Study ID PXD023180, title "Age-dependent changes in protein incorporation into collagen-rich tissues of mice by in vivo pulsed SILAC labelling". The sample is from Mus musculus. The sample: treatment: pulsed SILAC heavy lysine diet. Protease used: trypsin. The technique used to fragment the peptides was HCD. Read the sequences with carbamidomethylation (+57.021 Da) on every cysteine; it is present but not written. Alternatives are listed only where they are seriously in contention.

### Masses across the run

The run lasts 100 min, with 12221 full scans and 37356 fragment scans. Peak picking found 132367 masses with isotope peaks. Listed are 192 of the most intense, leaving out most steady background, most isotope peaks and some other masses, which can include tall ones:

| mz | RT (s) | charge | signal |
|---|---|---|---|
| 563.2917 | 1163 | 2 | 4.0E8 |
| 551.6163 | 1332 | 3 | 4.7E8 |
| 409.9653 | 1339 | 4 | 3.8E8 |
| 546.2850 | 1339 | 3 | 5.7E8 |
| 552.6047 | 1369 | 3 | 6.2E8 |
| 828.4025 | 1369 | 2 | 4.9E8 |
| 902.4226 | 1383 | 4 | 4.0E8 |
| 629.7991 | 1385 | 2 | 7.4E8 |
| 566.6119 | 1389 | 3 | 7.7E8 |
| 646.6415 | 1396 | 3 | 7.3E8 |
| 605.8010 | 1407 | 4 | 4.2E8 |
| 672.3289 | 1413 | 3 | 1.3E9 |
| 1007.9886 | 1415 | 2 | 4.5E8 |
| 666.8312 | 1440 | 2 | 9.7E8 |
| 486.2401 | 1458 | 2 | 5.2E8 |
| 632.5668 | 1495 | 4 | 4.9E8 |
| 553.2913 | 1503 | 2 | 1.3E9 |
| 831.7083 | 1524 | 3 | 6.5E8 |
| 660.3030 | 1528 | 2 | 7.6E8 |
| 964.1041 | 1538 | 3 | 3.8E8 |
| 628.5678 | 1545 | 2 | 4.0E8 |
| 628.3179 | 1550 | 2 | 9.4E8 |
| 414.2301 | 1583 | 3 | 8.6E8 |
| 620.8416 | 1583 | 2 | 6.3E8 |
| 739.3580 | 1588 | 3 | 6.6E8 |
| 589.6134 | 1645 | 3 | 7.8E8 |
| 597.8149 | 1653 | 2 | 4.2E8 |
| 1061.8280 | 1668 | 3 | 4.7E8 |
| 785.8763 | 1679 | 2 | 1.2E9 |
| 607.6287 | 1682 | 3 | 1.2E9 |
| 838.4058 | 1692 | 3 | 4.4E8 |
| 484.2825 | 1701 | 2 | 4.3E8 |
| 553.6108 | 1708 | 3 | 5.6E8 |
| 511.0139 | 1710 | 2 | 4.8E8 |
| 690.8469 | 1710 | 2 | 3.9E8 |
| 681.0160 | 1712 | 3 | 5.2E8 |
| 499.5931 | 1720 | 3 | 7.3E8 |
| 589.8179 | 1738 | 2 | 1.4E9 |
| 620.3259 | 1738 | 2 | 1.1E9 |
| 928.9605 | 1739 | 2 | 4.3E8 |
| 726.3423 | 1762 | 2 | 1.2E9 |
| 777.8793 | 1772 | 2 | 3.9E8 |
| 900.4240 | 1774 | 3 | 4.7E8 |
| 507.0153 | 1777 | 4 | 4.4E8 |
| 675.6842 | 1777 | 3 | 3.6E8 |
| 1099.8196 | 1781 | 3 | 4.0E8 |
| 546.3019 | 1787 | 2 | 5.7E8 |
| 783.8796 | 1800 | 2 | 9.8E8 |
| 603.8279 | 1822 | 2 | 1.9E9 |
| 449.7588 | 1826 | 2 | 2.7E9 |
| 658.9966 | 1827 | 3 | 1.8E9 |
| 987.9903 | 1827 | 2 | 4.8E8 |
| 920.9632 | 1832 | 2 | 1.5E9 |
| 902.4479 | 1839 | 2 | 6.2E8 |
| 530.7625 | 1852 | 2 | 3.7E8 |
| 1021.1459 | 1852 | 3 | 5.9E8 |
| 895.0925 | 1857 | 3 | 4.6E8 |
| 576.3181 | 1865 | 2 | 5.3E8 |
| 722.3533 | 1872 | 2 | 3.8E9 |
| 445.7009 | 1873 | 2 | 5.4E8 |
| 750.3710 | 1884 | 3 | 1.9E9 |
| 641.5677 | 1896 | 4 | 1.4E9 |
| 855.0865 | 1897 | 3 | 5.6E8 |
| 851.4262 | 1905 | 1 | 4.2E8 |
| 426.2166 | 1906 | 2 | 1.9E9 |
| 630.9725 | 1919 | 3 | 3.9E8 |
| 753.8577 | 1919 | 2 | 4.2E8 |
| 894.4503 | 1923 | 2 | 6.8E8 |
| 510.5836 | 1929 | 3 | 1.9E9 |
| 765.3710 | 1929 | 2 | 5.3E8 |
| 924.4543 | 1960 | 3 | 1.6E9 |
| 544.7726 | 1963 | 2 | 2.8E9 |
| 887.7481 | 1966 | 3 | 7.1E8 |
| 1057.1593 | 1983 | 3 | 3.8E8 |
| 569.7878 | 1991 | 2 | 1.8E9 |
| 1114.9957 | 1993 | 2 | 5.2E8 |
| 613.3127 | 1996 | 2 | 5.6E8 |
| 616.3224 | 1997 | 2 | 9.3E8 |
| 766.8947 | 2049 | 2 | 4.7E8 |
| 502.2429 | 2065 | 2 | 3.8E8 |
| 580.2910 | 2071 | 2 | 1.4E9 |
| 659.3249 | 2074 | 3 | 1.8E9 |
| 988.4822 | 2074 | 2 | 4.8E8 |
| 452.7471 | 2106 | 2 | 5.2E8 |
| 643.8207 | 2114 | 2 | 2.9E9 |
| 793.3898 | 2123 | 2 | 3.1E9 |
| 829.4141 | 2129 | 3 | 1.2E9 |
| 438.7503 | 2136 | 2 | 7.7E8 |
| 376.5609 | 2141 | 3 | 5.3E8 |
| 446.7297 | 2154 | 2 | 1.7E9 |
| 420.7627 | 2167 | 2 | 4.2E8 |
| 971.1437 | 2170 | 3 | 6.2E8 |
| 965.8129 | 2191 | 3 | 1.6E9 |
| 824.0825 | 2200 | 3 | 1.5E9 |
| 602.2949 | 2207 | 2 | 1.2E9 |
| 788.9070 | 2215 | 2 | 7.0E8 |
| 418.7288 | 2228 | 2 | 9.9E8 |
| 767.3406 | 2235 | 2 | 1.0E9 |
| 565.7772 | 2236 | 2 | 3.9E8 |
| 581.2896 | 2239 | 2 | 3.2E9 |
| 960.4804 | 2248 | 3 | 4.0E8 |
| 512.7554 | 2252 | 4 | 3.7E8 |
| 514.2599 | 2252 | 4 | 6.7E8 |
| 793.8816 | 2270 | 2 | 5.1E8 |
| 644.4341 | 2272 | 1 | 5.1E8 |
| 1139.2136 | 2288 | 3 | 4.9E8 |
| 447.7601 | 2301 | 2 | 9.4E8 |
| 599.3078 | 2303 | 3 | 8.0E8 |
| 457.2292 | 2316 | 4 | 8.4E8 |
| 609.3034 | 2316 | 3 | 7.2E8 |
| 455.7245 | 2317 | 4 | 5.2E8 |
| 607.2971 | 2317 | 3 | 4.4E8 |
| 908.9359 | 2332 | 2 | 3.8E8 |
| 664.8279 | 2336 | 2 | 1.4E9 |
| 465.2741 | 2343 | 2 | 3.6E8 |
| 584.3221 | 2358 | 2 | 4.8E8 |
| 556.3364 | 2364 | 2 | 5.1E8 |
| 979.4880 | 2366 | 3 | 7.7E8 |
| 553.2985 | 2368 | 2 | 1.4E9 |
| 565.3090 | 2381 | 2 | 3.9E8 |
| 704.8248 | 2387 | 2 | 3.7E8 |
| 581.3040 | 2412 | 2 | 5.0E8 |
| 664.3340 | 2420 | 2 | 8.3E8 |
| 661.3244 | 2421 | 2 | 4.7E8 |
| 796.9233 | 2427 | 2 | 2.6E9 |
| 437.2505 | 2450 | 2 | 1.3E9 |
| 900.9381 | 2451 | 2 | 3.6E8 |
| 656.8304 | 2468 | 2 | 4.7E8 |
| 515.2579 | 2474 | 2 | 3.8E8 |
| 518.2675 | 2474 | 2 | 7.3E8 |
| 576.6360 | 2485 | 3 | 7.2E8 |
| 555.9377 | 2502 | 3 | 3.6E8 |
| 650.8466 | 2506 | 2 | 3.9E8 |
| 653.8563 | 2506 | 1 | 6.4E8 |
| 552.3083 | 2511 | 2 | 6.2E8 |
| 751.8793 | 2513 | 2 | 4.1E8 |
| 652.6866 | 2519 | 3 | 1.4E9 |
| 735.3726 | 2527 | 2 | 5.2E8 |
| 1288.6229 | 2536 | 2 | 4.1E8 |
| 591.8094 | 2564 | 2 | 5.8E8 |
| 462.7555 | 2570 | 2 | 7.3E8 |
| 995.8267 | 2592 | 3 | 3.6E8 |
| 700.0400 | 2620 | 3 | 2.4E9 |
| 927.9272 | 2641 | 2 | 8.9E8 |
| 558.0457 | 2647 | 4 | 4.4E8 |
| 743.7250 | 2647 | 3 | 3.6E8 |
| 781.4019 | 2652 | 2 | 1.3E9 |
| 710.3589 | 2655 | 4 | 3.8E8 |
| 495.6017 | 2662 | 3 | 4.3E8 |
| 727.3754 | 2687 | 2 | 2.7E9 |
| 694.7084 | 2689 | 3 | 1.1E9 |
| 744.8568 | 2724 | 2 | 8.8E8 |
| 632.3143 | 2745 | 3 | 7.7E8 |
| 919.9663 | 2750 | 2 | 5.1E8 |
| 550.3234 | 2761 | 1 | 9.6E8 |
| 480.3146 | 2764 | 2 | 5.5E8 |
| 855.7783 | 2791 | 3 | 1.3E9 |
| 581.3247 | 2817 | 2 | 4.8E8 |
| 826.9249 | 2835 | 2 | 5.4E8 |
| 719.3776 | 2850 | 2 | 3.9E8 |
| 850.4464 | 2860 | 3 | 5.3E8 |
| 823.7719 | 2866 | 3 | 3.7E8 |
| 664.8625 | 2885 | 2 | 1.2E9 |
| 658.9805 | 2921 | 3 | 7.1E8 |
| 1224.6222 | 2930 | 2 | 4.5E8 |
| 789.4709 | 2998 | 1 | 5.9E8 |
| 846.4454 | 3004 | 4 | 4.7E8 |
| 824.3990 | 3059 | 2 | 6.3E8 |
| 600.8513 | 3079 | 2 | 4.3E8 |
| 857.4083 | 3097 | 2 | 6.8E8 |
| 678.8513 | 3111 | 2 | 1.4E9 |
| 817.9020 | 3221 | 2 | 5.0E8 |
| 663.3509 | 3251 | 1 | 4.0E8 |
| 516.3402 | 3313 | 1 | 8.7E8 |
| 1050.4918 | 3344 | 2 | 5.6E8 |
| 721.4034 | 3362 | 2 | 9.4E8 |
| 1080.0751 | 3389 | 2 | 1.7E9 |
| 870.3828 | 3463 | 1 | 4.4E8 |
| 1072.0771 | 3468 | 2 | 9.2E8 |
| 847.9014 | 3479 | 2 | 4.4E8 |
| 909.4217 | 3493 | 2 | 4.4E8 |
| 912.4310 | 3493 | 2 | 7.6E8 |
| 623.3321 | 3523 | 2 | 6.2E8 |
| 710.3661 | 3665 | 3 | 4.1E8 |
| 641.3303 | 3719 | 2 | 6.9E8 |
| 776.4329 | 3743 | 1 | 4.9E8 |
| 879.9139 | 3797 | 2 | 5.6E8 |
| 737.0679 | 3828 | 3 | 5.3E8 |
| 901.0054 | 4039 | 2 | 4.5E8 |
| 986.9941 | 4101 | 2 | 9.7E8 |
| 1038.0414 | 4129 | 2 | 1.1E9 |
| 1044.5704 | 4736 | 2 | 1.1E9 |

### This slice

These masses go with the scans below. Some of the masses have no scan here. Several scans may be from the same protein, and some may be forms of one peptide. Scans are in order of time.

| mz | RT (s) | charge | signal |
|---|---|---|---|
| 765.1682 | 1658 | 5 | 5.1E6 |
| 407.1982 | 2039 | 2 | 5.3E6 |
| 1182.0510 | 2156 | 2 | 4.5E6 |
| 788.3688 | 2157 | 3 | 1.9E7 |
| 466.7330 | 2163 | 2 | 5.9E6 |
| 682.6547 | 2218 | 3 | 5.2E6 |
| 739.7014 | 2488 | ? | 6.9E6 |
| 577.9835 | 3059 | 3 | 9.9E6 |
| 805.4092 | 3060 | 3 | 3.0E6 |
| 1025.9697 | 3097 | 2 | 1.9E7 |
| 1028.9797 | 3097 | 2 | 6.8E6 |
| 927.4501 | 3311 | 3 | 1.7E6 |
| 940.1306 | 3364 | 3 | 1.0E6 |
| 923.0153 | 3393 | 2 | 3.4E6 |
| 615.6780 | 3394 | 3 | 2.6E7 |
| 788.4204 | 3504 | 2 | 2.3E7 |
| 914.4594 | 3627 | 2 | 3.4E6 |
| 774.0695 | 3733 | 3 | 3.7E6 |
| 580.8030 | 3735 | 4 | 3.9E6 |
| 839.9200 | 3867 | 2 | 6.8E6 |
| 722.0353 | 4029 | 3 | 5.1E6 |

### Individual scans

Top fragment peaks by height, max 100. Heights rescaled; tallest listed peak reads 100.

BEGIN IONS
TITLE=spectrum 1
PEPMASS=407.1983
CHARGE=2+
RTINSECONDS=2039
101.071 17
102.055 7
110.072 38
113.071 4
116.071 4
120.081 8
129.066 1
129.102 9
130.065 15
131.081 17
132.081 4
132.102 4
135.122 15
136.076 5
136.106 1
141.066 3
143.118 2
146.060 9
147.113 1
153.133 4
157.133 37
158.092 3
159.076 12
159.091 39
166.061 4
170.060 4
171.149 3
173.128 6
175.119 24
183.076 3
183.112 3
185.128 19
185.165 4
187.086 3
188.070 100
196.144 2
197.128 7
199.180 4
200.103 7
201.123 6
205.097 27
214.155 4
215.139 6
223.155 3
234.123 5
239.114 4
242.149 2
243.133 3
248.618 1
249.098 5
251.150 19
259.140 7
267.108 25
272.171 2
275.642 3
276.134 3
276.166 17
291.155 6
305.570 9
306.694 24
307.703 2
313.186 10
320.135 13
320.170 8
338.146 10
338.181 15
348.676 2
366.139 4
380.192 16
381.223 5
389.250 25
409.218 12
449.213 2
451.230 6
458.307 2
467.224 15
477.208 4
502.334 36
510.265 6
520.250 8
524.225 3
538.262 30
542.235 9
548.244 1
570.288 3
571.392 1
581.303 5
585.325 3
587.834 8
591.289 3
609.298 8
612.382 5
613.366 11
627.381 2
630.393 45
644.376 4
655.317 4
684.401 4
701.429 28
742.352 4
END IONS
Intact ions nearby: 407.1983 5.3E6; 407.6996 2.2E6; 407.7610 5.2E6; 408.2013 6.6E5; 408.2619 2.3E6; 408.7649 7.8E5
Call: ASLHEAW
Estimated confidence: low
Alternative assignments: ASIHEAW, low
Identified fragments for the leading candidate: 205.097 = y1 | 276.134 = y2 | 542.235 = y4 | 655.317 = y5 | 742.352 = y6 | 159.076 = b2 | 409.218 = b4 | 538.262 = b5 | 609.298 = b6 | 187.086 = y1-18 | 524.225 = y4-18 | 141.066 = b2-18 | 520.250 = b5-18 | 591.289 = b6-18 | 131.081 = a2 | 381.223 = a4 | 510.265 = a5 | 581.303 = a6 | 320.135 = internal-HEA-18 | 320.170 = internal-SLH-18 | 338.146 = internal-HEA | 338.181 = internal-SLH | 380.192 = internal-LHE | 451.230 = internal-LHEA | 467.224 = internal-SLHE | 102.055 = E immonium | 110.072 = H immonium | 159.091 = W immonium

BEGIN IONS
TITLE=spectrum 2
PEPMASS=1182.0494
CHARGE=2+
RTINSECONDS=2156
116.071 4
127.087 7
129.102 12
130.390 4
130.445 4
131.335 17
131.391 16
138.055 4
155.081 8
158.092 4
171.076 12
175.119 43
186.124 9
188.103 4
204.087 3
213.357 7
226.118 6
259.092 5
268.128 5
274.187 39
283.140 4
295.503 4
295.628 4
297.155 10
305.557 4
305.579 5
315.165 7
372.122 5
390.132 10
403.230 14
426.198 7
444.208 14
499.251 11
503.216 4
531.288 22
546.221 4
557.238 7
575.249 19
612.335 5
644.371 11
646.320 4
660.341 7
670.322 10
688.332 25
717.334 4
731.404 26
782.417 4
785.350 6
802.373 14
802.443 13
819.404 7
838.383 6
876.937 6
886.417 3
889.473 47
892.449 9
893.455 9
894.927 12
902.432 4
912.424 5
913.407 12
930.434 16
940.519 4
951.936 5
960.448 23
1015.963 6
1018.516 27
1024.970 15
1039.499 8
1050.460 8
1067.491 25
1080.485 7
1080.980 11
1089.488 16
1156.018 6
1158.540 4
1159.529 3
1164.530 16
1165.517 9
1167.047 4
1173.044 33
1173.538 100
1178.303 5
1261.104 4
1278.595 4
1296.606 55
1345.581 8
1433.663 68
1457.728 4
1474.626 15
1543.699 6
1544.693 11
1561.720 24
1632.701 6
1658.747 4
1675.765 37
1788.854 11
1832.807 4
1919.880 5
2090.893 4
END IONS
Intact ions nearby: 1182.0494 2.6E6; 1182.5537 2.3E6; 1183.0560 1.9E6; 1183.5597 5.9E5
Call: GKEEMLNQHDYESASLQEVR
Estimated confidence: very high
Identified fragments: 175.119 = y1 | 274.187 = y2 | 403.230 = y3 | 531.288 = y4 | 644.371 = y5 | 731.404 = y6 | 802.443 = y7 | 889.473 = y8 | 1018.516 = y9 | 1296.606 = y11 | 1433.663 = y12 | 717.334 = y12^2+ | 1561.720 = y13 | 1675.765 = y14 | 838.383 = y14^2+ | 1788.854 = y15 | 894.927 = y15^2+ | 1919.880 = y16 | 960.448 = y16^2+ | 1024.970 = y17^2+ | 1089.488 = y18^2+ | 186.124 = b2 | 315.165 = b3 | 444.208 = b4 | 575.249 = b5 | 688.332 = b6 | 802.373 = b7 | 930.434 = b8 | 1067.491 = b9 | 1345.581 = b11 | 1474.626 = b12 | 1632.701 = b14 | 1832.807 = b16 | 158.092 = y1-17 | 1278.595 = y11-18 | 1543.699 = y13-18 | 1544.693 = y13-17 | 1658.747 = y14-17 | 886.417 = y15-17^2+ | 951.936 = y16-17^2+ | 1015.963 = y17-18^2+ | 1080.485 = y18-18^2+ | 1080.980 = y18-17^2+ | 297.155 = b3-18 | 426.198 = b4-18 | 557.238 = b5-18 | 670.322 = b6-18 | 785.350 = b7-17 | 912.424 = b8-18 | 913.407 = b8-17 | 1050.460 = b9-17 | 660.341 = a6 | 1039.499 = a9 | 1173.044 = precursor-18^2+ | 1173.538 = precursor-17^2+ | 259.092 = internal-EE | 372.122 = internal-EEM-18 | 390.132 = internal-EEM | 503.216 = internal-EEML

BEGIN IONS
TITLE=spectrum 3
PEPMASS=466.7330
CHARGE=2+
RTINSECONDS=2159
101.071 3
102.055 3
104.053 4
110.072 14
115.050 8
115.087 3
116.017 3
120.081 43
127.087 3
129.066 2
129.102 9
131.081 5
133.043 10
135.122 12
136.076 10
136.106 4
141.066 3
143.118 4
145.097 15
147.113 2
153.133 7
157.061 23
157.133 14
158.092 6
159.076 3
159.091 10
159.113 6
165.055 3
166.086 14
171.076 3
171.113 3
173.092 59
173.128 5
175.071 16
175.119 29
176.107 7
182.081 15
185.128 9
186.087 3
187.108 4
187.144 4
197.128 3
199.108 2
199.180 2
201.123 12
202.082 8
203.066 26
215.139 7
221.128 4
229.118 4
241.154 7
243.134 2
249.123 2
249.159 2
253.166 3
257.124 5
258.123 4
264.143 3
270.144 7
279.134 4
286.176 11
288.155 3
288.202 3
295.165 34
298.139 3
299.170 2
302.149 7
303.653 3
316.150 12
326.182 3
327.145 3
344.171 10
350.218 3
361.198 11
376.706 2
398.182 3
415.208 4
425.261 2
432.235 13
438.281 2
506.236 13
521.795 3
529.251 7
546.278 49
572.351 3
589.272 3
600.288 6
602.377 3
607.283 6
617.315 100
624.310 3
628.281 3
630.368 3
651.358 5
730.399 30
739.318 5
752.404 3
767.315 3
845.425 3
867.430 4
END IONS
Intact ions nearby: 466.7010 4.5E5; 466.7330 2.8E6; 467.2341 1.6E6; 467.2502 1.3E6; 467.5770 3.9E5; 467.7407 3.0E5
Call: SDIANAWR
Estimated confidence: very high
Identified fragments: 175.119 = y1 | 361.198 = y2 | 432.235 = y3 | 546.278 = y4 | 617.315 = y5 | 730.399 = y6 | 845.425 = y7 | 203.066 = b2 | 316.150 = b3 | 158.092 = y1-17 | 344.171 = y2-17 | 415.208 = y3-17 | 529.251 = y4-17 | 600.288 = y5-17 | 298.139 = b3-18 | 175.071 = a2 | 288.155 = a3 | 257.124 = internal-ANA | 299.170 = internal-IAN | 159.091 = W immonium

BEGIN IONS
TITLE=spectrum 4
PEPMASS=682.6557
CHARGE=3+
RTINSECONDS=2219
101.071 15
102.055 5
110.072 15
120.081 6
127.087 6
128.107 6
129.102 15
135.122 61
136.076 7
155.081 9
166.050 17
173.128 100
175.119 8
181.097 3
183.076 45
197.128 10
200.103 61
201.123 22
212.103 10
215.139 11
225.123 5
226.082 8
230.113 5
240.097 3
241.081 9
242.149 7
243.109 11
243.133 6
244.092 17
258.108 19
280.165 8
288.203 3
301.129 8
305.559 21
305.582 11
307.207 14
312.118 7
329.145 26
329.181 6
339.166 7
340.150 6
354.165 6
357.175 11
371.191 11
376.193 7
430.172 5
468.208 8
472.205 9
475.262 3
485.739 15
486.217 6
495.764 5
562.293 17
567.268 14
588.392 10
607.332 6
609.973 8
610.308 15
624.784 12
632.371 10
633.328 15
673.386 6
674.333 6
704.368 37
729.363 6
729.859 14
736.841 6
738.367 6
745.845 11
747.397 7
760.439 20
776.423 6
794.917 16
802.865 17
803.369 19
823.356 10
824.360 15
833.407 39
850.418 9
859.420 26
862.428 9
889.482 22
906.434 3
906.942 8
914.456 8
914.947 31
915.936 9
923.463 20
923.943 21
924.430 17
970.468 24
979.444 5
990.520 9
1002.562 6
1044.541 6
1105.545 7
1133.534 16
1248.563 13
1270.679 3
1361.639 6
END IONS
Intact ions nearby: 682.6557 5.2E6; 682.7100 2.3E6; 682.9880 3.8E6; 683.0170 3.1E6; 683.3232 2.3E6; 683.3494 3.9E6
Call: AQELNELDYHEAASVNSR
Estimated confidence: very high
Identified fragments: 175.119 = y1 | 376.193 = y3 | 475.262 = y4 | 562.293 = y5 | 633.328 = y6 | 704.368 = y7 | 833.407 = y8 | 970.468 = y9 | 485.739 = y9^2+ | 1133.534 = y10 | 567.268 = y10^2+ | 1248.563 = y11 | 624.784 = y11^2+ | 1361.639 = y12 | 745.845 = y13^2+ | 802.865 = y14^2+ | 200.103 = b2 | 329.145 = b3 | 736.841 = y13-18^2+ | 979.444 = y17-17^2+ | 183.076 = b2-17 | 312.118 = b3-17 | 212.103 = internal-AAS-18 | 230.113 = internal-AAS | 329.181 = internal-AASV | 339.166 = internal-ELN-18 | 357.175 = internal-ELN | 371.191 = internal-QEL | 430.172 = internal-YHE | 472.205 = internal-NELD | 486.217 = internal-ELNE | 101.071 = Q immonium | 102.055 = E immonium | 110.072 = H immonium | 136.076 = Y immonium | 803.369 = y14^2+ 13C

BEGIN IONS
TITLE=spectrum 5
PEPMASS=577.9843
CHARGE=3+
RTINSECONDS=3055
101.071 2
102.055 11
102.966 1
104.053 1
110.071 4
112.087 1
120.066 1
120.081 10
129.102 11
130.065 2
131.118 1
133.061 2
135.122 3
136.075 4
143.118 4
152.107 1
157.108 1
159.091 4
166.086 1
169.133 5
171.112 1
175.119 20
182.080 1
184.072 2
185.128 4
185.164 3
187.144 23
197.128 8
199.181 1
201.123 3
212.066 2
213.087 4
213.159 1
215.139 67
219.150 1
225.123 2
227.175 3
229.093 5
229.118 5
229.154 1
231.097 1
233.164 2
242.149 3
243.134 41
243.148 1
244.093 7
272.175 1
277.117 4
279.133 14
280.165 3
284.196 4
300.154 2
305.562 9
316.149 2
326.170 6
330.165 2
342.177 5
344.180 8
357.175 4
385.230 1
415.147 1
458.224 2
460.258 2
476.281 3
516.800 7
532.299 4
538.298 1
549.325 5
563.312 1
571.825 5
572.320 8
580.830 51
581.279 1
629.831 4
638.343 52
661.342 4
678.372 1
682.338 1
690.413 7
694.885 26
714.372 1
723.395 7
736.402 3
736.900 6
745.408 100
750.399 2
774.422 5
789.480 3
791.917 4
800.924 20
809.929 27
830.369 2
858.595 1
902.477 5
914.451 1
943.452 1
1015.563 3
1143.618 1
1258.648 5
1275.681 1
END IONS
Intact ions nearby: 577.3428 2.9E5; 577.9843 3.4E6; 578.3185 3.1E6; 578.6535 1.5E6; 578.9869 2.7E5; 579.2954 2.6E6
Call: LETIDQLQLEFARR
Estimated confidence: very high
Identified fragments: 175.119 = y1 | 549.325 = y4 | 678.372 = y5 | 460.258 = y7^2+ | 516.800 = y8^2+ | 580.830 = y9^2+ | 1275.681 = y10 | 638.343 = y10^2+ | 694.885 = y11^2+ | 745.408 = y12^2+ | 809.929 = y13^2+ | 243.134 = b2 | 344.180 = b3 | 157.108 = y1-18 | 385.230 = y3-17 | 532.299 = y4-17 | 661.342 = y5-17 | 774.422 = y6-17 | 902.477 = y7-17 | 1015.563 = y8-17 | 1143.618 = y9-17 | 571.825 = y9-18^2+ | 1258.648 = y10-17 | 629.831 = y10-17^2+ | 736.402 = y12-18^2+ | 736.900 = y12-17^2+ | 800.924 = y13-18^2+ | 225.123 = b2-18 | 326.170 = b3-18 | 682.338 = b6-18 | 215.139 = a2 | 201.123 = internal-ID-28 | 213.087 = internal-ET-18 | 229.118 = internal-ID | 231.097 = internal-ET | 242.149 = internal-QL | 244.093 = internal-DQ | 277.117 = internal-EF | 330.165 = internal-TID | 357.175 = internal-IDQ | 458.224 = internal-TIDQ | 101.071 = Q immonium | 102.055 = E immonium | 112.087 = R-17 immonium | 120.081 = F immonium

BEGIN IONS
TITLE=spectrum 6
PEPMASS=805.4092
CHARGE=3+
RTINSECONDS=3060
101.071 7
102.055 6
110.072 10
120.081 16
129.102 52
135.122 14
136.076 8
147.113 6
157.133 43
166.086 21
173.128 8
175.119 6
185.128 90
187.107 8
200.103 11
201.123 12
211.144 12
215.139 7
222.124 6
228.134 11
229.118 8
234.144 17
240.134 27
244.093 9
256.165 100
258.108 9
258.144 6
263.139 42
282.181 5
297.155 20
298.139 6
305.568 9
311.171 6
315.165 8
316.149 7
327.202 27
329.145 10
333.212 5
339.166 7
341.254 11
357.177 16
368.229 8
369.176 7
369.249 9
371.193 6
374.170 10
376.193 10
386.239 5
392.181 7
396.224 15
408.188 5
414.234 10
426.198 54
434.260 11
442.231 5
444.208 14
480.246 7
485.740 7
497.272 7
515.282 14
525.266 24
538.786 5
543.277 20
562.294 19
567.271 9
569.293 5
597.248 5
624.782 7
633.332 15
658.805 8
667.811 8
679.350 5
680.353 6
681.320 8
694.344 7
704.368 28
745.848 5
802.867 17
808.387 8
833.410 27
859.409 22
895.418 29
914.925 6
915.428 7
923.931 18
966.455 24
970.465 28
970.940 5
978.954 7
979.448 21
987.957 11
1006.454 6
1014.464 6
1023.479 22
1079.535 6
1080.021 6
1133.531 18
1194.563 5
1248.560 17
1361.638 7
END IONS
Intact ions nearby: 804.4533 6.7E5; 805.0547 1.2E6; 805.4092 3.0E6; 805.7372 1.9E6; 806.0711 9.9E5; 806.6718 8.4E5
Relative to scan 4, this peptide measures about 368.26 Da heavier. Shared peaks include scan 4's y9^2+, y10, y10^2+, y11, y11^2+, y12, y13^2+ and y14^2+.
Call: IAALAQELNELDYHEAASVNSR
Estimated confidence: high
Identified fragments: 175.119 = y1 | 376.193 = y3 | 562.294 = y5 | 633.332 = y6 | 704.368 = y7 | 833.410 = y8 | 970.465 = y9 | 485.740 = y9^2+ | 1133.531 = y10 | 567.271 = y10^2+ | 1248.560 = y11 | 624.782 = y11^2+ | 1361.638 = y12 | 681.320 = y12^2+ | 745.848 = y13^2+ | 802.867 = y14^2+ | 859.409 = y15^2+ | 923.931 = y16^2+ | 987.957 = y17^2+ | 1023.479 = y18^2+ | 1080.021 = y19^2+ | 185.128 = b2 | 256.165 = b3 | 369.249 = b4 | 914.925 = y16-18^2+ | 978.954 = y17-18^2+ | 979.448 = y17-17^2+ | 1014.464 = y18-18^2+ | 157.133 = a2 | 341.254 = a4 | 187.107 = internal-SV | 200.103 = internal-AQ | 201.123 = internal-LD-28 | 228.134 = internal-LN | 229.118 = internal-LD | 240.134 = internal-ASV-18 | 244.093 = internal-NE | 258.108 = internal-QE | 258.144 = internal-ASV | 327.202 = internal-AALA | 329.145 = internal-AQE | 339.166 = internal-ELN-18 | 357.177 = internal-ELN | 371.193 = internal-QEL | 392.181 = internal-LDY | 442.231 = internal-LAQE | 101.071 = Q immonium | 102.055 = E immonium | 110.072 = H immonium | 136.076 = Y immonium | 915.428 = y16-18^2+ 13C

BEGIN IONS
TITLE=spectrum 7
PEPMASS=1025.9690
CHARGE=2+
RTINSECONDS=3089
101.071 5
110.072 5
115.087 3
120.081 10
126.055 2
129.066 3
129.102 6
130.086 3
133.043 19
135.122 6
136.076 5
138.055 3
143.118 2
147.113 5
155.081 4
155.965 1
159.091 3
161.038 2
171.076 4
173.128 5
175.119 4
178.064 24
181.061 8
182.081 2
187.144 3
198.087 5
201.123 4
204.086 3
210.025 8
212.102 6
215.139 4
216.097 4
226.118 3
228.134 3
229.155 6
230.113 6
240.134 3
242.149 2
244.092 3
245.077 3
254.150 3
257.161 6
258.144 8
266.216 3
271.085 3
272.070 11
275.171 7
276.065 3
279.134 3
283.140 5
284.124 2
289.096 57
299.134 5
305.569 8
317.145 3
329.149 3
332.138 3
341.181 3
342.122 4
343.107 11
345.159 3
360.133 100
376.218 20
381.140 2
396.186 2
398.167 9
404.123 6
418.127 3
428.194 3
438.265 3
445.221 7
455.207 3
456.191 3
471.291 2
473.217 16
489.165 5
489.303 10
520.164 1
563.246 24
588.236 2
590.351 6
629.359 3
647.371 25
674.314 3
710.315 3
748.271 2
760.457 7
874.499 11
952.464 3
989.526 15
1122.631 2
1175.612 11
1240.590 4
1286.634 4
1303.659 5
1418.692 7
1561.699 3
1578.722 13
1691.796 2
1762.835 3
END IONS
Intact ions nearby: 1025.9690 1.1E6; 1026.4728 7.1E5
Call: CQAICDQWDNLGTLTQK
Estimated confidence: very high
Identified fragments: 147.113 = y1 | 275.171 = y2 | 376.218 = y3 | 489.303 = y4 | 590.351 = y5 | 647.371 = y6 | 760.457 = y7 | 874.499 = y8 | 989.526 = y9 | 1175.612 = y10 | 1303.659 = y11 | 1418.692 = y12 | 1578.722 = y13 | 1691.796 = y14 | 1762.835 = y15 | 289.096 = b2 | 360.133 = b3 | 473.217 = b4 | 748.271 = b6 | 129.102 = y1-18 | 130.086 = y1-17 | 257.161 = y2-18 | 258.144 = y2-17 | 471.291 = y4-18 | 629.359 = y6-18 | 1286.634 = y11-17 | 1561.699 = y13-17 | 271.085 = b2-18 | 272.070 = b2-17 | 342.122 = b3-18 | 343.107 = b3-17 | 455.207 = b4-18 | 456.191 = b4-17 | 133.043 = a1 | 332.138 = a3 | 445.221 = a4 | 187.144 = internal-TL-28 | 212.102 = internal-TQ-18 | 215.139 = internal-TL | 216.097 = internal-DQ-28 | 228.134 = internal-NL | 230.113 = internal-TQ | 244.092 = internal-DQ | 276.065 = internal-CD | 345.159 = internal-AIC | 404.123 = internal-CDQ | 101.071 = Q immonium | 159.091 = W immonium

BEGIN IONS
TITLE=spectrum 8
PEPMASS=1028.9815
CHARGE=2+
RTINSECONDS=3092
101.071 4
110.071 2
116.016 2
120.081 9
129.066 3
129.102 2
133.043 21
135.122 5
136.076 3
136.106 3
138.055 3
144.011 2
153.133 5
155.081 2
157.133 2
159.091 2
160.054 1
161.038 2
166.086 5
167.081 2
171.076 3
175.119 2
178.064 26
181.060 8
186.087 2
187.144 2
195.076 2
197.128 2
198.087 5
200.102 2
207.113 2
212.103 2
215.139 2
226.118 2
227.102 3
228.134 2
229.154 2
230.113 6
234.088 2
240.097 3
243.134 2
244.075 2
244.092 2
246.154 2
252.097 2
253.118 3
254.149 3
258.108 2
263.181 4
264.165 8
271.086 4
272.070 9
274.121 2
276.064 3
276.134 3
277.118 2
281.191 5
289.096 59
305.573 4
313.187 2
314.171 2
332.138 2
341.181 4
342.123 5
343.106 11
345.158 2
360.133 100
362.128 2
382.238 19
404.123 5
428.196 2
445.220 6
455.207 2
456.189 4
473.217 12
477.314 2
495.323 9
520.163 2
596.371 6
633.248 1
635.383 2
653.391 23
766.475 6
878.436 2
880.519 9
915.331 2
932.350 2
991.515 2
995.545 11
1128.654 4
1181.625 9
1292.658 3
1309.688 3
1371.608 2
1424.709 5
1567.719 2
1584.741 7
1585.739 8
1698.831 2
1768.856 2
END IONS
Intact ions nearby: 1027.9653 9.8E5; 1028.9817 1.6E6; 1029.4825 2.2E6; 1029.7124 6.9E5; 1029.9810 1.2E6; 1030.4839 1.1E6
Compared with scan 7, the neutral mass is about 6.03 Da heavier. Shared peaks include that scan's b2, b3 and b4. Moved by the same mass: scan 7's y1 to 153.133, y2 to 281.191, y3 to 382.238, y4 to 495.323, y5 to 596.371.
Call: CQAICDQWDNLGTLTQK(+6.02)
Estimated confidence: very high
Identified fragments: 153.133 = y1 | 281.191 = y2 | 382.238 = y3 | 495.323 = y4 | 596.371 = y5 | 653.391 = y6 | 766.475 = y7 | 880.519 = y8 | 995.545 = y9 | 1181.625 = y10 | 1309.688 = y11 | 1424.709 = y12 | 1584.741 = y13 | 1768.856 = y15 | 289.096 = b2 | 360.133 = b3 | 473.217 = b4 | 633.248 = b5 | 135.122 = y1-18 | 136.106 = y1-17 | 263.181 = y2-18 | 264.165 = y2-17 | 477.314 = y4-18 | 635.383 = y6-18 | 1292.658 = y11-17 | 1567.719 = y13-17 | 271.086 = b2-18 | 272.070 = b2-17 | 342.123 = b3-18 | 343.106 = b3-17 | 455.207 = b4-18 | 456.189 = b4-17 | 133.043 = a1 | 332.138 = a3 | 445.220 = a4 | 187.144 = internal-TL-28 | 197.128 = internal-TL-18 | 200.102 = internal-QA | 212.103 = internal-TQ-18 | 215.139 = internal-TL | 228.134 = internal-NL | 230.113 = internal-TQ | 244.092 = internal-DQ | 274.121 = internal-IC | 276.064 = internal-CD | 313.187 = internal-QAI | 345.158 = internal-AIC | 404.123 = internal-CDQ | 101.071 = Q immonium | 159.091 = W immonium | 1585.739 = y13 13C

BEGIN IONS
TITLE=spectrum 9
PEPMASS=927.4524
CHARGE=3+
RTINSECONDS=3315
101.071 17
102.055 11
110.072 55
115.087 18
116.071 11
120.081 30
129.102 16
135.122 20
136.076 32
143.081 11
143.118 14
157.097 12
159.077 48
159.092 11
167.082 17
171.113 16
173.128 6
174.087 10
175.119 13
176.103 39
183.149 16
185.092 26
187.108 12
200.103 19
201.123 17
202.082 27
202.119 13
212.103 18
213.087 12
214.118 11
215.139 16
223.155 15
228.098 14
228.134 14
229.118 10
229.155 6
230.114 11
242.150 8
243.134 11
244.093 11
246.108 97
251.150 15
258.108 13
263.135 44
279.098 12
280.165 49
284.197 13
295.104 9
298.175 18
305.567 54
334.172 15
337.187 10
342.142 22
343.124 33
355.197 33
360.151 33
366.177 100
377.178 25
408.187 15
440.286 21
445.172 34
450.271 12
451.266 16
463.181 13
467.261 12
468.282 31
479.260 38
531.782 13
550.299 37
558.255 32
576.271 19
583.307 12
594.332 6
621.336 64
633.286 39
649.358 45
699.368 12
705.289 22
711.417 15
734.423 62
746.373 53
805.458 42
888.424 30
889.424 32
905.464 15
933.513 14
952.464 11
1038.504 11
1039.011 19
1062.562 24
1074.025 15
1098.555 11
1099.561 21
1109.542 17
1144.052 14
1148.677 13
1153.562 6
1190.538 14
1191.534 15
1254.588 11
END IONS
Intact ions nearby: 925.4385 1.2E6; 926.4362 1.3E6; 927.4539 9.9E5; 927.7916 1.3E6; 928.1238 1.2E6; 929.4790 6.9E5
Call: VEHIAALAQELNELDYHEAASVNSR(+0.98)
Estimated confidence: high
Identified fragments: 176.103 = y1 | 263.135 = y2 | 377.178 = y3 | 229.118 = b2 | 366.177 = b3 | 479.260 = b4 | 550.299 = b5 | 621.336 = b6 | 734.423 = b7 | 805.458 = b8 | 933.513 = b9 | 467.261 = b9^2+ | 1062.562 = b10 | 531.782 = b10^2+ | 1038.504 = b18^2+ | 1074.025 = b19^2+ | 1109.542 = b20^2+ | 159.077 = y1-17 | 246.108 = y2-17 | 360.151 = y3-17 | 230.114 = y4-17^2+ | 1144.052 = b21-18^2+ | 201.123 = a2 | 451.266 = a4 | 101.071 = Q immonium | 102.055 = E immonium | 110.072 = H immonium | 136.076 = Y immonium | 1039.011 = b18^2+ 13C

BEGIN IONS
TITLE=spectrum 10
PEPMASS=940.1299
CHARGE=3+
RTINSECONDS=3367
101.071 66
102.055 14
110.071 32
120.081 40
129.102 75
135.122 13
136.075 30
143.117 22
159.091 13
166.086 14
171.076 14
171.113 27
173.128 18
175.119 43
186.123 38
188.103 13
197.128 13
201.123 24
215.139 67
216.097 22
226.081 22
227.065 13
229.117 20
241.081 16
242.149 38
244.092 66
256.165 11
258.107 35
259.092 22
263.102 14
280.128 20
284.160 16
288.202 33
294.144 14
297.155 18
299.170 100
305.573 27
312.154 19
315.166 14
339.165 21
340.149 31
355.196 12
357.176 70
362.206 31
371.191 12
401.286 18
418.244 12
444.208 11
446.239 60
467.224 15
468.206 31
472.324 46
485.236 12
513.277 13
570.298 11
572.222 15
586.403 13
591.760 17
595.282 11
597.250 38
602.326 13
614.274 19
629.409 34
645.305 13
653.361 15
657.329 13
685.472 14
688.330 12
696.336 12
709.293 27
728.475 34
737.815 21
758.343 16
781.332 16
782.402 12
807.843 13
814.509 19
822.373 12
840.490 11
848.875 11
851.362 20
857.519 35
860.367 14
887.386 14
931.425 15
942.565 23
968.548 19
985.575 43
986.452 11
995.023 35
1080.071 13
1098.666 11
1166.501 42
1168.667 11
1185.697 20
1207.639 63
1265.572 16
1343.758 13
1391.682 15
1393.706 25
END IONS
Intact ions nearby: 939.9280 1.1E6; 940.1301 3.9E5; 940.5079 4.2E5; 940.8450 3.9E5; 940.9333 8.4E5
Call: GKEEMLNQHDYESASLQ(+0.98)EVRALLR isolated at M+1
Estimated confidence: high
Identified fragments: 175.119 = y1 | 288.202 = y2 | 401.286 = y3 | 472.324 = y4 | 985.575 = y8 | 1098.666 = y9 | 1185.697 = y10 | 1343.758 = y12 | 186.123 = b2 | 315.166 = b3 | 444.208 = b4 | 688.330 = b6 | 591.760 = b10^2+ | 737.815 = b12^2+ | 781.332 = b13^2+ | 860.367 = b15^2+ | 968.548 = y8-17 | 1168.667 = y10-17 | 297.155 = b3-18 | 807.843 = b14-18^2+ | 851.362 = b15-18^2+ | 101.071 = Q immonium | 102.055 = E immonium | 110.071 = H immonium | 136.075 = Y immonium

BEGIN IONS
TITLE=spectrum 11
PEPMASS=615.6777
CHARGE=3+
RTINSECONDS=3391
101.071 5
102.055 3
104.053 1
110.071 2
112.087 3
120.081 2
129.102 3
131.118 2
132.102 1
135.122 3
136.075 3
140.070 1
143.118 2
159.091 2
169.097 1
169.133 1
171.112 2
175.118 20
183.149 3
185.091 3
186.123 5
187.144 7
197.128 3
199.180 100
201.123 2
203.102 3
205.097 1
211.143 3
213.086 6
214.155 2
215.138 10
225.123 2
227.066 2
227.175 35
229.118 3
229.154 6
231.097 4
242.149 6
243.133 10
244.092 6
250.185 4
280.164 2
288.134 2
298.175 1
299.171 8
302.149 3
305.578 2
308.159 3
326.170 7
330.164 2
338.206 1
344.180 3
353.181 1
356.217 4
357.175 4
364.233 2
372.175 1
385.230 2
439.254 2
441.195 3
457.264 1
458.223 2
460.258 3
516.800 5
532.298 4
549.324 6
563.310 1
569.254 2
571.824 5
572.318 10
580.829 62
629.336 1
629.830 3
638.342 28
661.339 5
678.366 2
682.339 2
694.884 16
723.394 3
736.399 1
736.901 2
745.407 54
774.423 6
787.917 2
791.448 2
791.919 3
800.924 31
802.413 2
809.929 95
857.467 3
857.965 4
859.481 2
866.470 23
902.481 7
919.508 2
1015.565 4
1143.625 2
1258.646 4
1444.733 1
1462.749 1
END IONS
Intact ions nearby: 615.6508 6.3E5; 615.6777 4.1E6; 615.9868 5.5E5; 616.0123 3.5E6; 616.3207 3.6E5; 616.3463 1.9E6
Against scan 5, the neutral mass is about 113.08 Da heavier. The peaks in common include scan 5's y5, y7^2+, y8^2+, y9^2+, y10^2+, y11^2+, y12^2+ and y13^2+. Shifted by that mass: scan 5's b2 to 356.217 (b3 here), b3 to 457.264 (b4 here).
Call: LLETIDQLQLEFARR
Estimated confidence: very high
Identified fragments: 175.118 = y1 | 549.324 = y4 | 678.366 = y5 | 791.448 = y6 | 919.508 = y7 | 460.258 = y7^2+ | 516.800 = y8^2+ | 580.829 = y9^2+ | 638.342 = y10^2+ | 694.884 = y11^2+ | 745.407 = y12^2+ | 809.929 = y13^2+ | 866.470 = y14^2+ | 227.175 = b2 | 356.217 = b3 | 457.264 = b4 | 385.230 = y3-17 | 532.298 = y4-17 | 661.339 = y5-17 | 774.423 = y6-17 | 902.481 = y7-17 | 1015.565 = y8-17 | 1143.625 = y9-17 | 571.824 = y9-18^2+ | 572.318 = y9-17^2+ | 1258.646 = y10-17 | 629.336 = y10-18^2+ | 629.830 = y10-17^2+ | 736.399 = y12-18^2+ | 736.901 = y12-17^2+ | 800.924 = y13-18^2+ | 857.467 = y14-18^2+ | 857.965 = y14-17^2+ | 338.206 = b3-18 | 439.254 = b4-18 | 199.180 = a2 | 187.144 = internal-TI-28 | 197.128 = internal-TI-18 | 201.123 = internal-ID-28 | 203.102 = internal-ET-28 | 213.086 = internal-ET-18 | 214.155 = internal-QL-28 | 215.138 = internal-TI | 225.123 = internal-LE-18 | 229.118 = internal-ID | 231.097 = internal-ET | 242.149 = internal-QL | 243.133 = internal-LE | 244.092 = internal-DQ | 326.170 = internal-LET-18 | 330.164 = internal-TID | 344.180 = internal-LET | 357.175 = internal-IDQ | 458.223 = internal-TIDQ | 101.071 = Q immonium | 102.055 = E immonium | 112.087 = R-17 immonium | 120.081 = F immonium

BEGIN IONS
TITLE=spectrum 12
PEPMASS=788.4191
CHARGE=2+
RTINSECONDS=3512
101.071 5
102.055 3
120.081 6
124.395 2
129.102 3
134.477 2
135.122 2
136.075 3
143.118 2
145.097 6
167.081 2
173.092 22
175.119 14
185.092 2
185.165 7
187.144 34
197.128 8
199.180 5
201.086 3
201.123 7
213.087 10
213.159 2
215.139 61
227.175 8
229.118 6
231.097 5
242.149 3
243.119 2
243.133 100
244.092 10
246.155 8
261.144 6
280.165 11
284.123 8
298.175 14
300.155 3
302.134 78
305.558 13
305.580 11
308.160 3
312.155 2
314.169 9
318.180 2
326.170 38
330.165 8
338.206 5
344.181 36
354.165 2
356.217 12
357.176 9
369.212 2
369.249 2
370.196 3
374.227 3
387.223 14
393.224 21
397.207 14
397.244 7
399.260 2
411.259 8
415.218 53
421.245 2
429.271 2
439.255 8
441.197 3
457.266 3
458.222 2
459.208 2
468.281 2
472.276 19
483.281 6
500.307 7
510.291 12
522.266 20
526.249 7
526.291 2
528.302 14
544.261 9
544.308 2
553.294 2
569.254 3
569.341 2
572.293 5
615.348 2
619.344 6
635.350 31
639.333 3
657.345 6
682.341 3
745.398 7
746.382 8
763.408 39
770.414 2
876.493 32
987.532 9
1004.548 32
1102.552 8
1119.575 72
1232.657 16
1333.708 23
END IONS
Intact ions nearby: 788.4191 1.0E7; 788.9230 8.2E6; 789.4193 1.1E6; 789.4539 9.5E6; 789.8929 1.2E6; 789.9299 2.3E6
Compared with scan 5, this peptide measures about 156.11 Da lighter. Shared peaks include that scan's b2, b3 and y1. Shifted by that mass: that scan's y4 to 393.224 (y3 here), y5 to 522.266 (y4 here), y10 to 1119.575 (y9 here).
Call: LETIDQLQLEFAR
Estimated confidence: very high
Identified fragments: 175.119 = y1 | 246.155 = y2 | 393.224 = y3 | 522.266 = y4 | 635.350 = y5 | 763.408 = y6 | 876.493 = y7 | 1004.548 = y8 | 1119.575 = y9 | 1232.657 = y10 | 1333.708 = y11 | 243.133 = b2 | 344.181 = b3 | 457.266 = b4 | 572.293 = b5 | 745.398 = y6-18 | 746.382 = y6-17 | 987.532 = y8-17 | 1102.552 = y9-17 | 326.170 = b3-18 | 439.255 = b4-18 | 682.341 = b6-18 | 215.139 = a2 | 429.271 = a4 | 201.123 = internal-ID-28 | 213.087 = internal-ET-18 | 229.118 = internal-ID | 231.097 = internal-ET | 242.149 = internal-QL | 244.092 = internal-DQ | 312.155 = internal-TID-18 | 330.165 = internal-TID | 357.176 = internal-IDQ | 458.222 = internal-TIDQ | 459.208 = internal-ETID | 101.071 = Q immonium | 102.055 = E immonium | 120.081 = F immonium

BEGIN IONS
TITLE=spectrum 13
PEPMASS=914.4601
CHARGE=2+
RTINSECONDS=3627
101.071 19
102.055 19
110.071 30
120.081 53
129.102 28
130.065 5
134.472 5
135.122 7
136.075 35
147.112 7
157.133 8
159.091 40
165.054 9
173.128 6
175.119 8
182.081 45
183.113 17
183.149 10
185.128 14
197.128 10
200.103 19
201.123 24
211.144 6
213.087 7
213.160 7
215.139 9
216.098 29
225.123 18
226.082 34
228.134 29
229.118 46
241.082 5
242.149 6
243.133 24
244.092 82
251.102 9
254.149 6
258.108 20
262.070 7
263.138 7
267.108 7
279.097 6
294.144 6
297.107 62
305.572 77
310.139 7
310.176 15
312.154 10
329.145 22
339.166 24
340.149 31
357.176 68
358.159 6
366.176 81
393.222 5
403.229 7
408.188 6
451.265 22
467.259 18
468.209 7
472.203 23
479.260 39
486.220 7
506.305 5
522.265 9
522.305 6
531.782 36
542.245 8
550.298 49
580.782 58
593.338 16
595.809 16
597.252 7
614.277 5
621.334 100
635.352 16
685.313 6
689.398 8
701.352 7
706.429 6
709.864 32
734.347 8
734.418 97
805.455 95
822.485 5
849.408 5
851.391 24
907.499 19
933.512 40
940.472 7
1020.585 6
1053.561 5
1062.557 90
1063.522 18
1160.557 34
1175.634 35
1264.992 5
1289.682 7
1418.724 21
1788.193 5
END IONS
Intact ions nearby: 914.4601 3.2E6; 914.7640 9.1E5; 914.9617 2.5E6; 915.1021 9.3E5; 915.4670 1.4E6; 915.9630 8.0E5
Against scan 9, this peptide measures about 952.43 Da lighter. Recurring here: that scan's b5, b6, b7, b8, b9, b9^2+, b10 and b10^2+.
Call: VEHIAALAQELNELDY
Estimated confidence: very high
Identified fragments: 182.081 = y1 | 297.107 = y2 | 229.118 = b2 | 366.176 = b3 | 479.260 = b4 | 550.298 = b5 | 621.334 = b6 | 734.418 = b7 | 805.455 = b8 | 403.229 = b8^2+ | 933.512 = b9 | 467.259 = b9^2+ | 1062.557 = b10 | 531.782 = b10^2+ | 1175.634 = b11 | 1289.682 = b12 | 1418.724 = b13 | 709.864 = b13^2+ | 279.097 = y2-18 | 701.352 = b13-17^2+ | 201.123 = a2 | 451.265 = a4 | 522.305 = a5 | 593.338 = a6 | 157.133 = internal-IA-28 | 185.128 = internal-IA | 200.103 = internal-AQ | 215.139 = internal-EL-28 | 216.098 = internal-NE-28 | 225.123 = internal-EL-18 | 226.082 = internal-NE-18 | 228.134 = internal-LN | 243.133 = internal-EL | 244.092 = internal-NE | 258.108 = internal-QE | 267.108 = internal-EH | 329.145 = internal-AQE | 339.166 = internal-ELN-18 | 340.149 = internal-ELD-18 | 357.176 = internal-ELN | 358.159 = internal-ELD | 393.222 = internal-HIAA | 472.203 = internal-NELD | 486.220 = internal-ELNE | 101.071 = Q immonium | 102.055 = E immonium | 110.071 = H immonium | 136.075 = Y immonium

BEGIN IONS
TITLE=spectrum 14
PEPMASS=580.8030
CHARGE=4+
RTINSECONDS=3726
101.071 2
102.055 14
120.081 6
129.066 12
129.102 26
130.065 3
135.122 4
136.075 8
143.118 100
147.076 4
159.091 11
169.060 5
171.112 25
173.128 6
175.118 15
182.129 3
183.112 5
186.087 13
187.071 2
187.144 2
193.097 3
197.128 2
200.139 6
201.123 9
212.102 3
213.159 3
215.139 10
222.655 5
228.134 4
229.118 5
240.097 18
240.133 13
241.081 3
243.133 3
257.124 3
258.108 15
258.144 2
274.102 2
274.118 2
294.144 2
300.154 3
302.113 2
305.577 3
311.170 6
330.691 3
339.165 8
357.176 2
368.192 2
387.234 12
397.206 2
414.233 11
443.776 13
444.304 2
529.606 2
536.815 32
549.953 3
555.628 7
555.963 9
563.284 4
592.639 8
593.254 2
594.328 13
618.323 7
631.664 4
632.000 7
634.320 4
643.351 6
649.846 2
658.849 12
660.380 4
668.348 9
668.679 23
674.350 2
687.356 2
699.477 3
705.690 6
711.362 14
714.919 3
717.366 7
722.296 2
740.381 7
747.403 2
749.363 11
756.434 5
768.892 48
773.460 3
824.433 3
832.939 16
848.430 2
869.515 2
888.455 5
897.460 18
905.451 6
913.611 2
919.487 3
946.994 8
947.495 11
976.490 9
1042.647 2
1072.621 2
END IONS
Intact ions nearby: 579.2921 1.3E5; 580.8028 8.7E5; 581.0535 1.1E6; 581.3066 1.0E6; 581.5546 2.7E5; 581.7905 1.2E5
Call: GLEQVEKGYEDWLLSEIRR
Estimated confidence: very high
Identified fragments: 175.118 = y1 | 444.304 = y3 | 222.655 = y3^2+ | 660.380 = y5 | 330.691 = y5^2+ | 773.460 = y6 | 387.234 = y6^2+ | 443.776 = y7^2+ | 1072.621 = y8 | 536.815 = y8^2+ | 594.328 = y9^2+ | 658.849 = y10^2+ | 740.381 = y11^2+ | 768.892 = y12^2+ | 832.939 = y13^2+ | 555.628 = y13^3+ | 897.460 = y14^2+ | 946.994 = y15^2+ | 631.664 = y15^3+ | 674.350 = y16^3+ | 717.366 = y17^3+ | 171.112 = b2 | 300.154 = b3 | 643.351 = y5-17 | 756.434 = y6-17 | 869.515 = y7-17 | 649.846 = y10-18^2+ | 824.433 = y13-17^2+ | 888.455 = y14-18^2+ | 143.118 = a2 | 173.128 = internal-LS-28 | 183.112 = internal-LS-18 | 200.139 = internal-QV-28 | 201.123 = internal-LS | 215.139 = internal-LE-28 | 228.134 = internal-QV | 229.118 = internal-VE | 240.097 = internal-EQ-18 | 240.133 = internal-EK-18 | 243.133 = internal-LE | 258.108 = internal-EQ | 258.144 = internal-EK | 274.118 = internal-DW-28 | 302.113 = internal-DW | 339.165 = internal-EQV-18 | 357.176 = internal-EQV | 414.233 = internal-VEKG | 101.071 = Q immonium | 102.055 = E immonium | 136.075 = Y immonium | 159.091 = W immonium | 555.963 = y13^3+ 13C | 632.000 = y15^3+ 13C | 947.495 = y15^2+ 13C

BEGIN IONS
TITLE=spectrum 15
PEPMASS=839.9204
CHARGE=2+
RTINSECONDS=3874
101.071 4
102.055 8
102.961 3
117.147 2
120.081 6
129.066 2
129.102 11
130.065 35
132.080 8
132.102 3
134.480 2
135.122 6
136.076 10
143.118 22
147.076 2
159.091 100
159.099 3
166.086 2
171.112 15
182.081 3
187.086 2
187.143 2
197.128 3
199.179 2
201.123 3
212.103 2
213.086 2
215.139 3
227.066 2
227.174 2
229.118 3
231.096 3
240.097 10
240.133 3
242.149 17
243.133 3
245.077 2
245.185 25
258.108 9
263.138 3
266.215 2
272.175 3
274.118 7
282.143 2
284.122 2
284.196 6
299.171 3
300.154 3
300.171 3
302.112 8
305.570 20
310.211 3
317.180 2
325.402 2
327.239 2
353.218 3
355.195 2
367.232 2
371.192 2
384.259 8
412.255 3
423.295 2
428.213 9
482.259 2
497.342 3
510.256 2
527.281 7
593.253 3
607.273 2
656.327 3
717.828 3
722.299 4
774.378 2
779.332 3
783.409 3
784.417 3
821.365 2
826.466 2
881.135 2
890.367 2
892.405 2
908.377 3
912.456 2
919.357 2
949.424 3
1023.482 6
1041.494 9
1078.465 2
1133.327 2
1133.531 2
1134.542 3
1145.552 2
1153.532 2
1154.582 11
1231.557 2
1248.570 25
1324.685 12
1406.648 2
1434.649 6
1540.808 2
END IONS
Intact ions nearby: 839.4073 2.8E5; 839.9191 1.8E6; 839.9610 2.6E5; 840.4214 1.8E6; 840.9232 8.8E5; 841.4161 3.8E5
Against scan 14, this peptide measures about 641.36 Da lighter. Recurring here: scan 14's b2 and b3. Moved by the same mass: scan 14's y6 to 132.102 (y1 here).
Call: GLEQVEKGYEDWLL
Estimated confidence: very high
Identified fragments: 132.102 = y1 | 245.185 = y2 | 171.112 = b2 | 300.154 = b3 | 428.213 = b4 | 527.281 = b5 | 656.327 = b6 | 784.417 = b7 | 1248.570 = b11 | 1434.649 = b12 | 717.828 = b12^2+ | 774.378 = b13^2+ | 227.174 = y2-18 | 1134.542 = y9-18 | 282.143 = b3-18 | 510.256 = b5-17 | 143.118 = a2 | 1406.648 = a12 | 201.123 = internal-VE-28 | 215.139 = internal-LE-28 | 227.066 = internal-ED-18 | 229.118 = internal-VE | 240.097 = internal-EQ-18 | 243.133 = internal-LE | 245.077 = internal-ED | 258.108 = internal-EQ | 272.175 = internal-WL-28 | 274.118 = internal-DW-28 | 300.171 = internal-WL | 302.112 = internal-DW | 371.192 = internal-LEQ | 101.071 = Q immonium | 102.055 = E immonium | 136.076 = Y immonium | 159.091 = W immonium

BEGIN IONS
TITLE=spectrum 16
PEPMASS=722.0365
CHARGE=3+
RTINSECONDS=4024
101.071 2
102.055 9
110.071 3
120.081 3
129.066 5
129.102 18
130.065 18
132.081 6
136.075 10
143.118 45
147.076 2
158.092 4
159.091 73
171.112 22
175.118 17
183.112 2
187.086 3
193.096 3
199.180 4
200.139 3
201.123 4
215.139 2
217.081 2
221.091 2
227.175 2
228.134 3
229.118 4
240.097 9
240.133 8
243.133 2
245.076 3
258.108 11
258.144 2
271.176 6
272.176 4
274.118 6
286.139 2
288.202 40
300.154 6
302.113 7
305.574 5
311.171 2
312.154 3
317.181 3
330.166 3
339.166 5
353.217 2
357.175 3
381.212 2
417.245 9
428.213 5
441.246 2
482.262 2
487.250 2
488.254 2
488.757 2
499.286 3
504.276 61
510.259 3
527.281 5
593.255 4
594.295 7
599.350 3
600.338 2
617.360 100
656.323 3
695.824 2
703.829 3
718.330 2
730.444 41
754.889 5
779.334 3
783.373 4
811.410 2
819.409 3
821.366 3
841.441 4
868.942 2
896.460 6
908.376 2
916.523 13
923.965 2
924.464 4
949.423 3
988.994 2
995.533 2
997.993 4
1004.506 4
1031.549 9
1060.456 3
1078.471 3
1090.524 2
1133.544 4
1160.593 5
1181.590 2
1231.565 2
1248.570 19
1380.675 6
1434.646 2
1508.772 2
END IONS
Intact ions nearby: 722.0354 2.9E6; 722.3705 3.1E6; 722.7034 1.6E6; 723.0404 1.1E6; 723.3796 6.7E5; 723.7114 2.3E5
Against scan 14, this peptide measures about 156.10 Da lighter. Shared peaks include scan 14's b2, b3 and y1. Shifted by that mass, divided by the ion's charge: scan 14's y3 to 288.202 (y2 here), y5 to 504.276 (y4 here), y6 to 617.360 (y5 here), y8 to 916.523 (y7 here), y13^2+ to 754.889 (y12^2+ here).
Call: GLEQVEKGYEDWLLSEIR
Estimated confidence: very high
Identified fragments: 175.118 = y1 | 288.202 = y2 | 417.245 = y3 | 504.276 = y4 | 617.360 = y5 | 730.444 = y6 | 916.523 = y7 | 1031.549 = y8 | 1160.593 = y9 | 1380.675 = y11 | 1508.772 = y12 | 754.889 = y12^2+ | 819.409 = y13^2+ | 868.942 = y14^2+ | 171.112 = b2 | 300.154 = b3 | 428.213 = b4 | 527.281 = b5 | 656.323 = b6 | 841.441 = b8 | 1004.506 = b9 | 1133.544 = b10 | 1248.570 = b11 | 1434.646 = b12 | 158.092 = y1-17 | 271.176 = y2-17 | 487.250 = y4-17 | 599.350 = y5-18 | 600.338 = y5-17 | 923.965 = y15-18^2+ | 924.464 = y15-17^2+ | 510.259 = b5-17 | 143.118 = a2 | 499.286 = a5 | 183.112 = internal-LS-18 | 193.096 = internal-GY-28 | 199.180 = internal-LL-28 | 200.139 = internal-QV-28 | 201.123 = internal-LS | 215.139 = internal-LE-28 | 217.081 = internal-SE | 221.091 = internal-GY | 227.175 = internal-LL | 228.134 = internal-QV | 229.118 = internal-VE | 240.097 = internal-EQ-18 | 240.133 = internal-EK-18 | 243.133 = internal-LE | 245.076 = internal-ED | 258.108 = internal-EQ | 258.144 = internal-EK | 274.118 = internal-DW-28 | 302.113 = internal-DW | 312.154 = internal-LSE-18 | 330.166 = internal-LSE | 339.166 = internal-EQV-18 | 357.175 = internal-EQV | 101.071 = Q immonium | 102.055 = E immonium | 136.075 = Y immonium | 159.091 = W immonium

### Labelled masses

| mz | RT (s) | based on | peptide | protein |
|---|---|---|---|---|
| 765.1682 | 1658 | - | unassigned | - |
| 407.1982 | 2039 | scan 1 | ASLHEAW (I or L uncertain) | Actn3 (or a close relative) |
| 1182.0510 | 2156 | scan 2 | GKEEMLNQHDYESASLQEVR | Actn3 |
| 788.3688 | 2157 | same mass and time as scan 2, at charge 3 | GKEEMLNQHDYESASLQEVR | Actn3 |
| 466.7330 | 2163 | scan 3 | SDIANAWR | Actn3 |
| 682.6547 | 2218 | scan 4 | AQELNELDYHEAASVNSR | Actn3 |
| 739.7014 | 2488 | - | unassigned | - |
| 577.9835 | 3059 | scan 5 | LETIDQLQLEFARR | Actn3 |
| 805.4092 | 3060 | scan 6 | IAALAQELNELDYHEAASVNSR | Actn3 |
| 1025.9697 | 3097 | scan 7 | CQAICDQWDNLGTLTQK | Actn3 |
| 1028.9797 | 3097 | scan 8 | CQAICDQWDNLGTLTQK(+6.02) | Actn3 |
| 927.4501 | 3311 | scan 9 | VEHIAALAQELNELDYHEAASVNSR(+0.98) | Actn3 |
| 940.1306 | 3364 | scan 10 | GKEEMLNQHDYESASLQ(+0.98)EVRALLR isolated at M+1 | Actn3 |
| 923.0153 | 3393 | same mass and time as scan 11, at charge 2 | LLETIDQLQLEFARR | Actn3 |
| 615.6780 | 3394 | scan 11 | LLETIDQLQLEFARR | Actn3 |
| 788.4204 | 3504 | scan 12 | LETIDQLQLEFAR | Actn3 |
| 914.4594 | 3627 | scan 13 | VEHIAALAQELNELDY | Actn3 |
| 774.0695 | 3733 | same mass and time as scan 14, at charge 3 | GLEQVEKGYEDWLLSEIRR | Actn3 |
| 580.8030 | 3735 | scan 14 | GLEQVEKGYEDWLLSEIRR | Actn3 |
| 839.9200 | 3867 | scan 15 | GLEQVEKGYEDWLL | Actn3 |
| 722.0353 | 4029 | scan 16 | GLEQVEKGYEDWLLSEIR | Actn3 |

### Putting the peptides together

- Scans 1, 2, 3, 4, 5, 6, 7, 8, 9, 10, 11, 12, 13, 14, 15 and 16: 15 peptides of Alpha-actinin-3 (Actn3, O88990). These scans cover residues 375-401, 416-422, 425-448, 464-505 and 516-530 of its 900 residues. 1 of the peptides could also come from a close relative.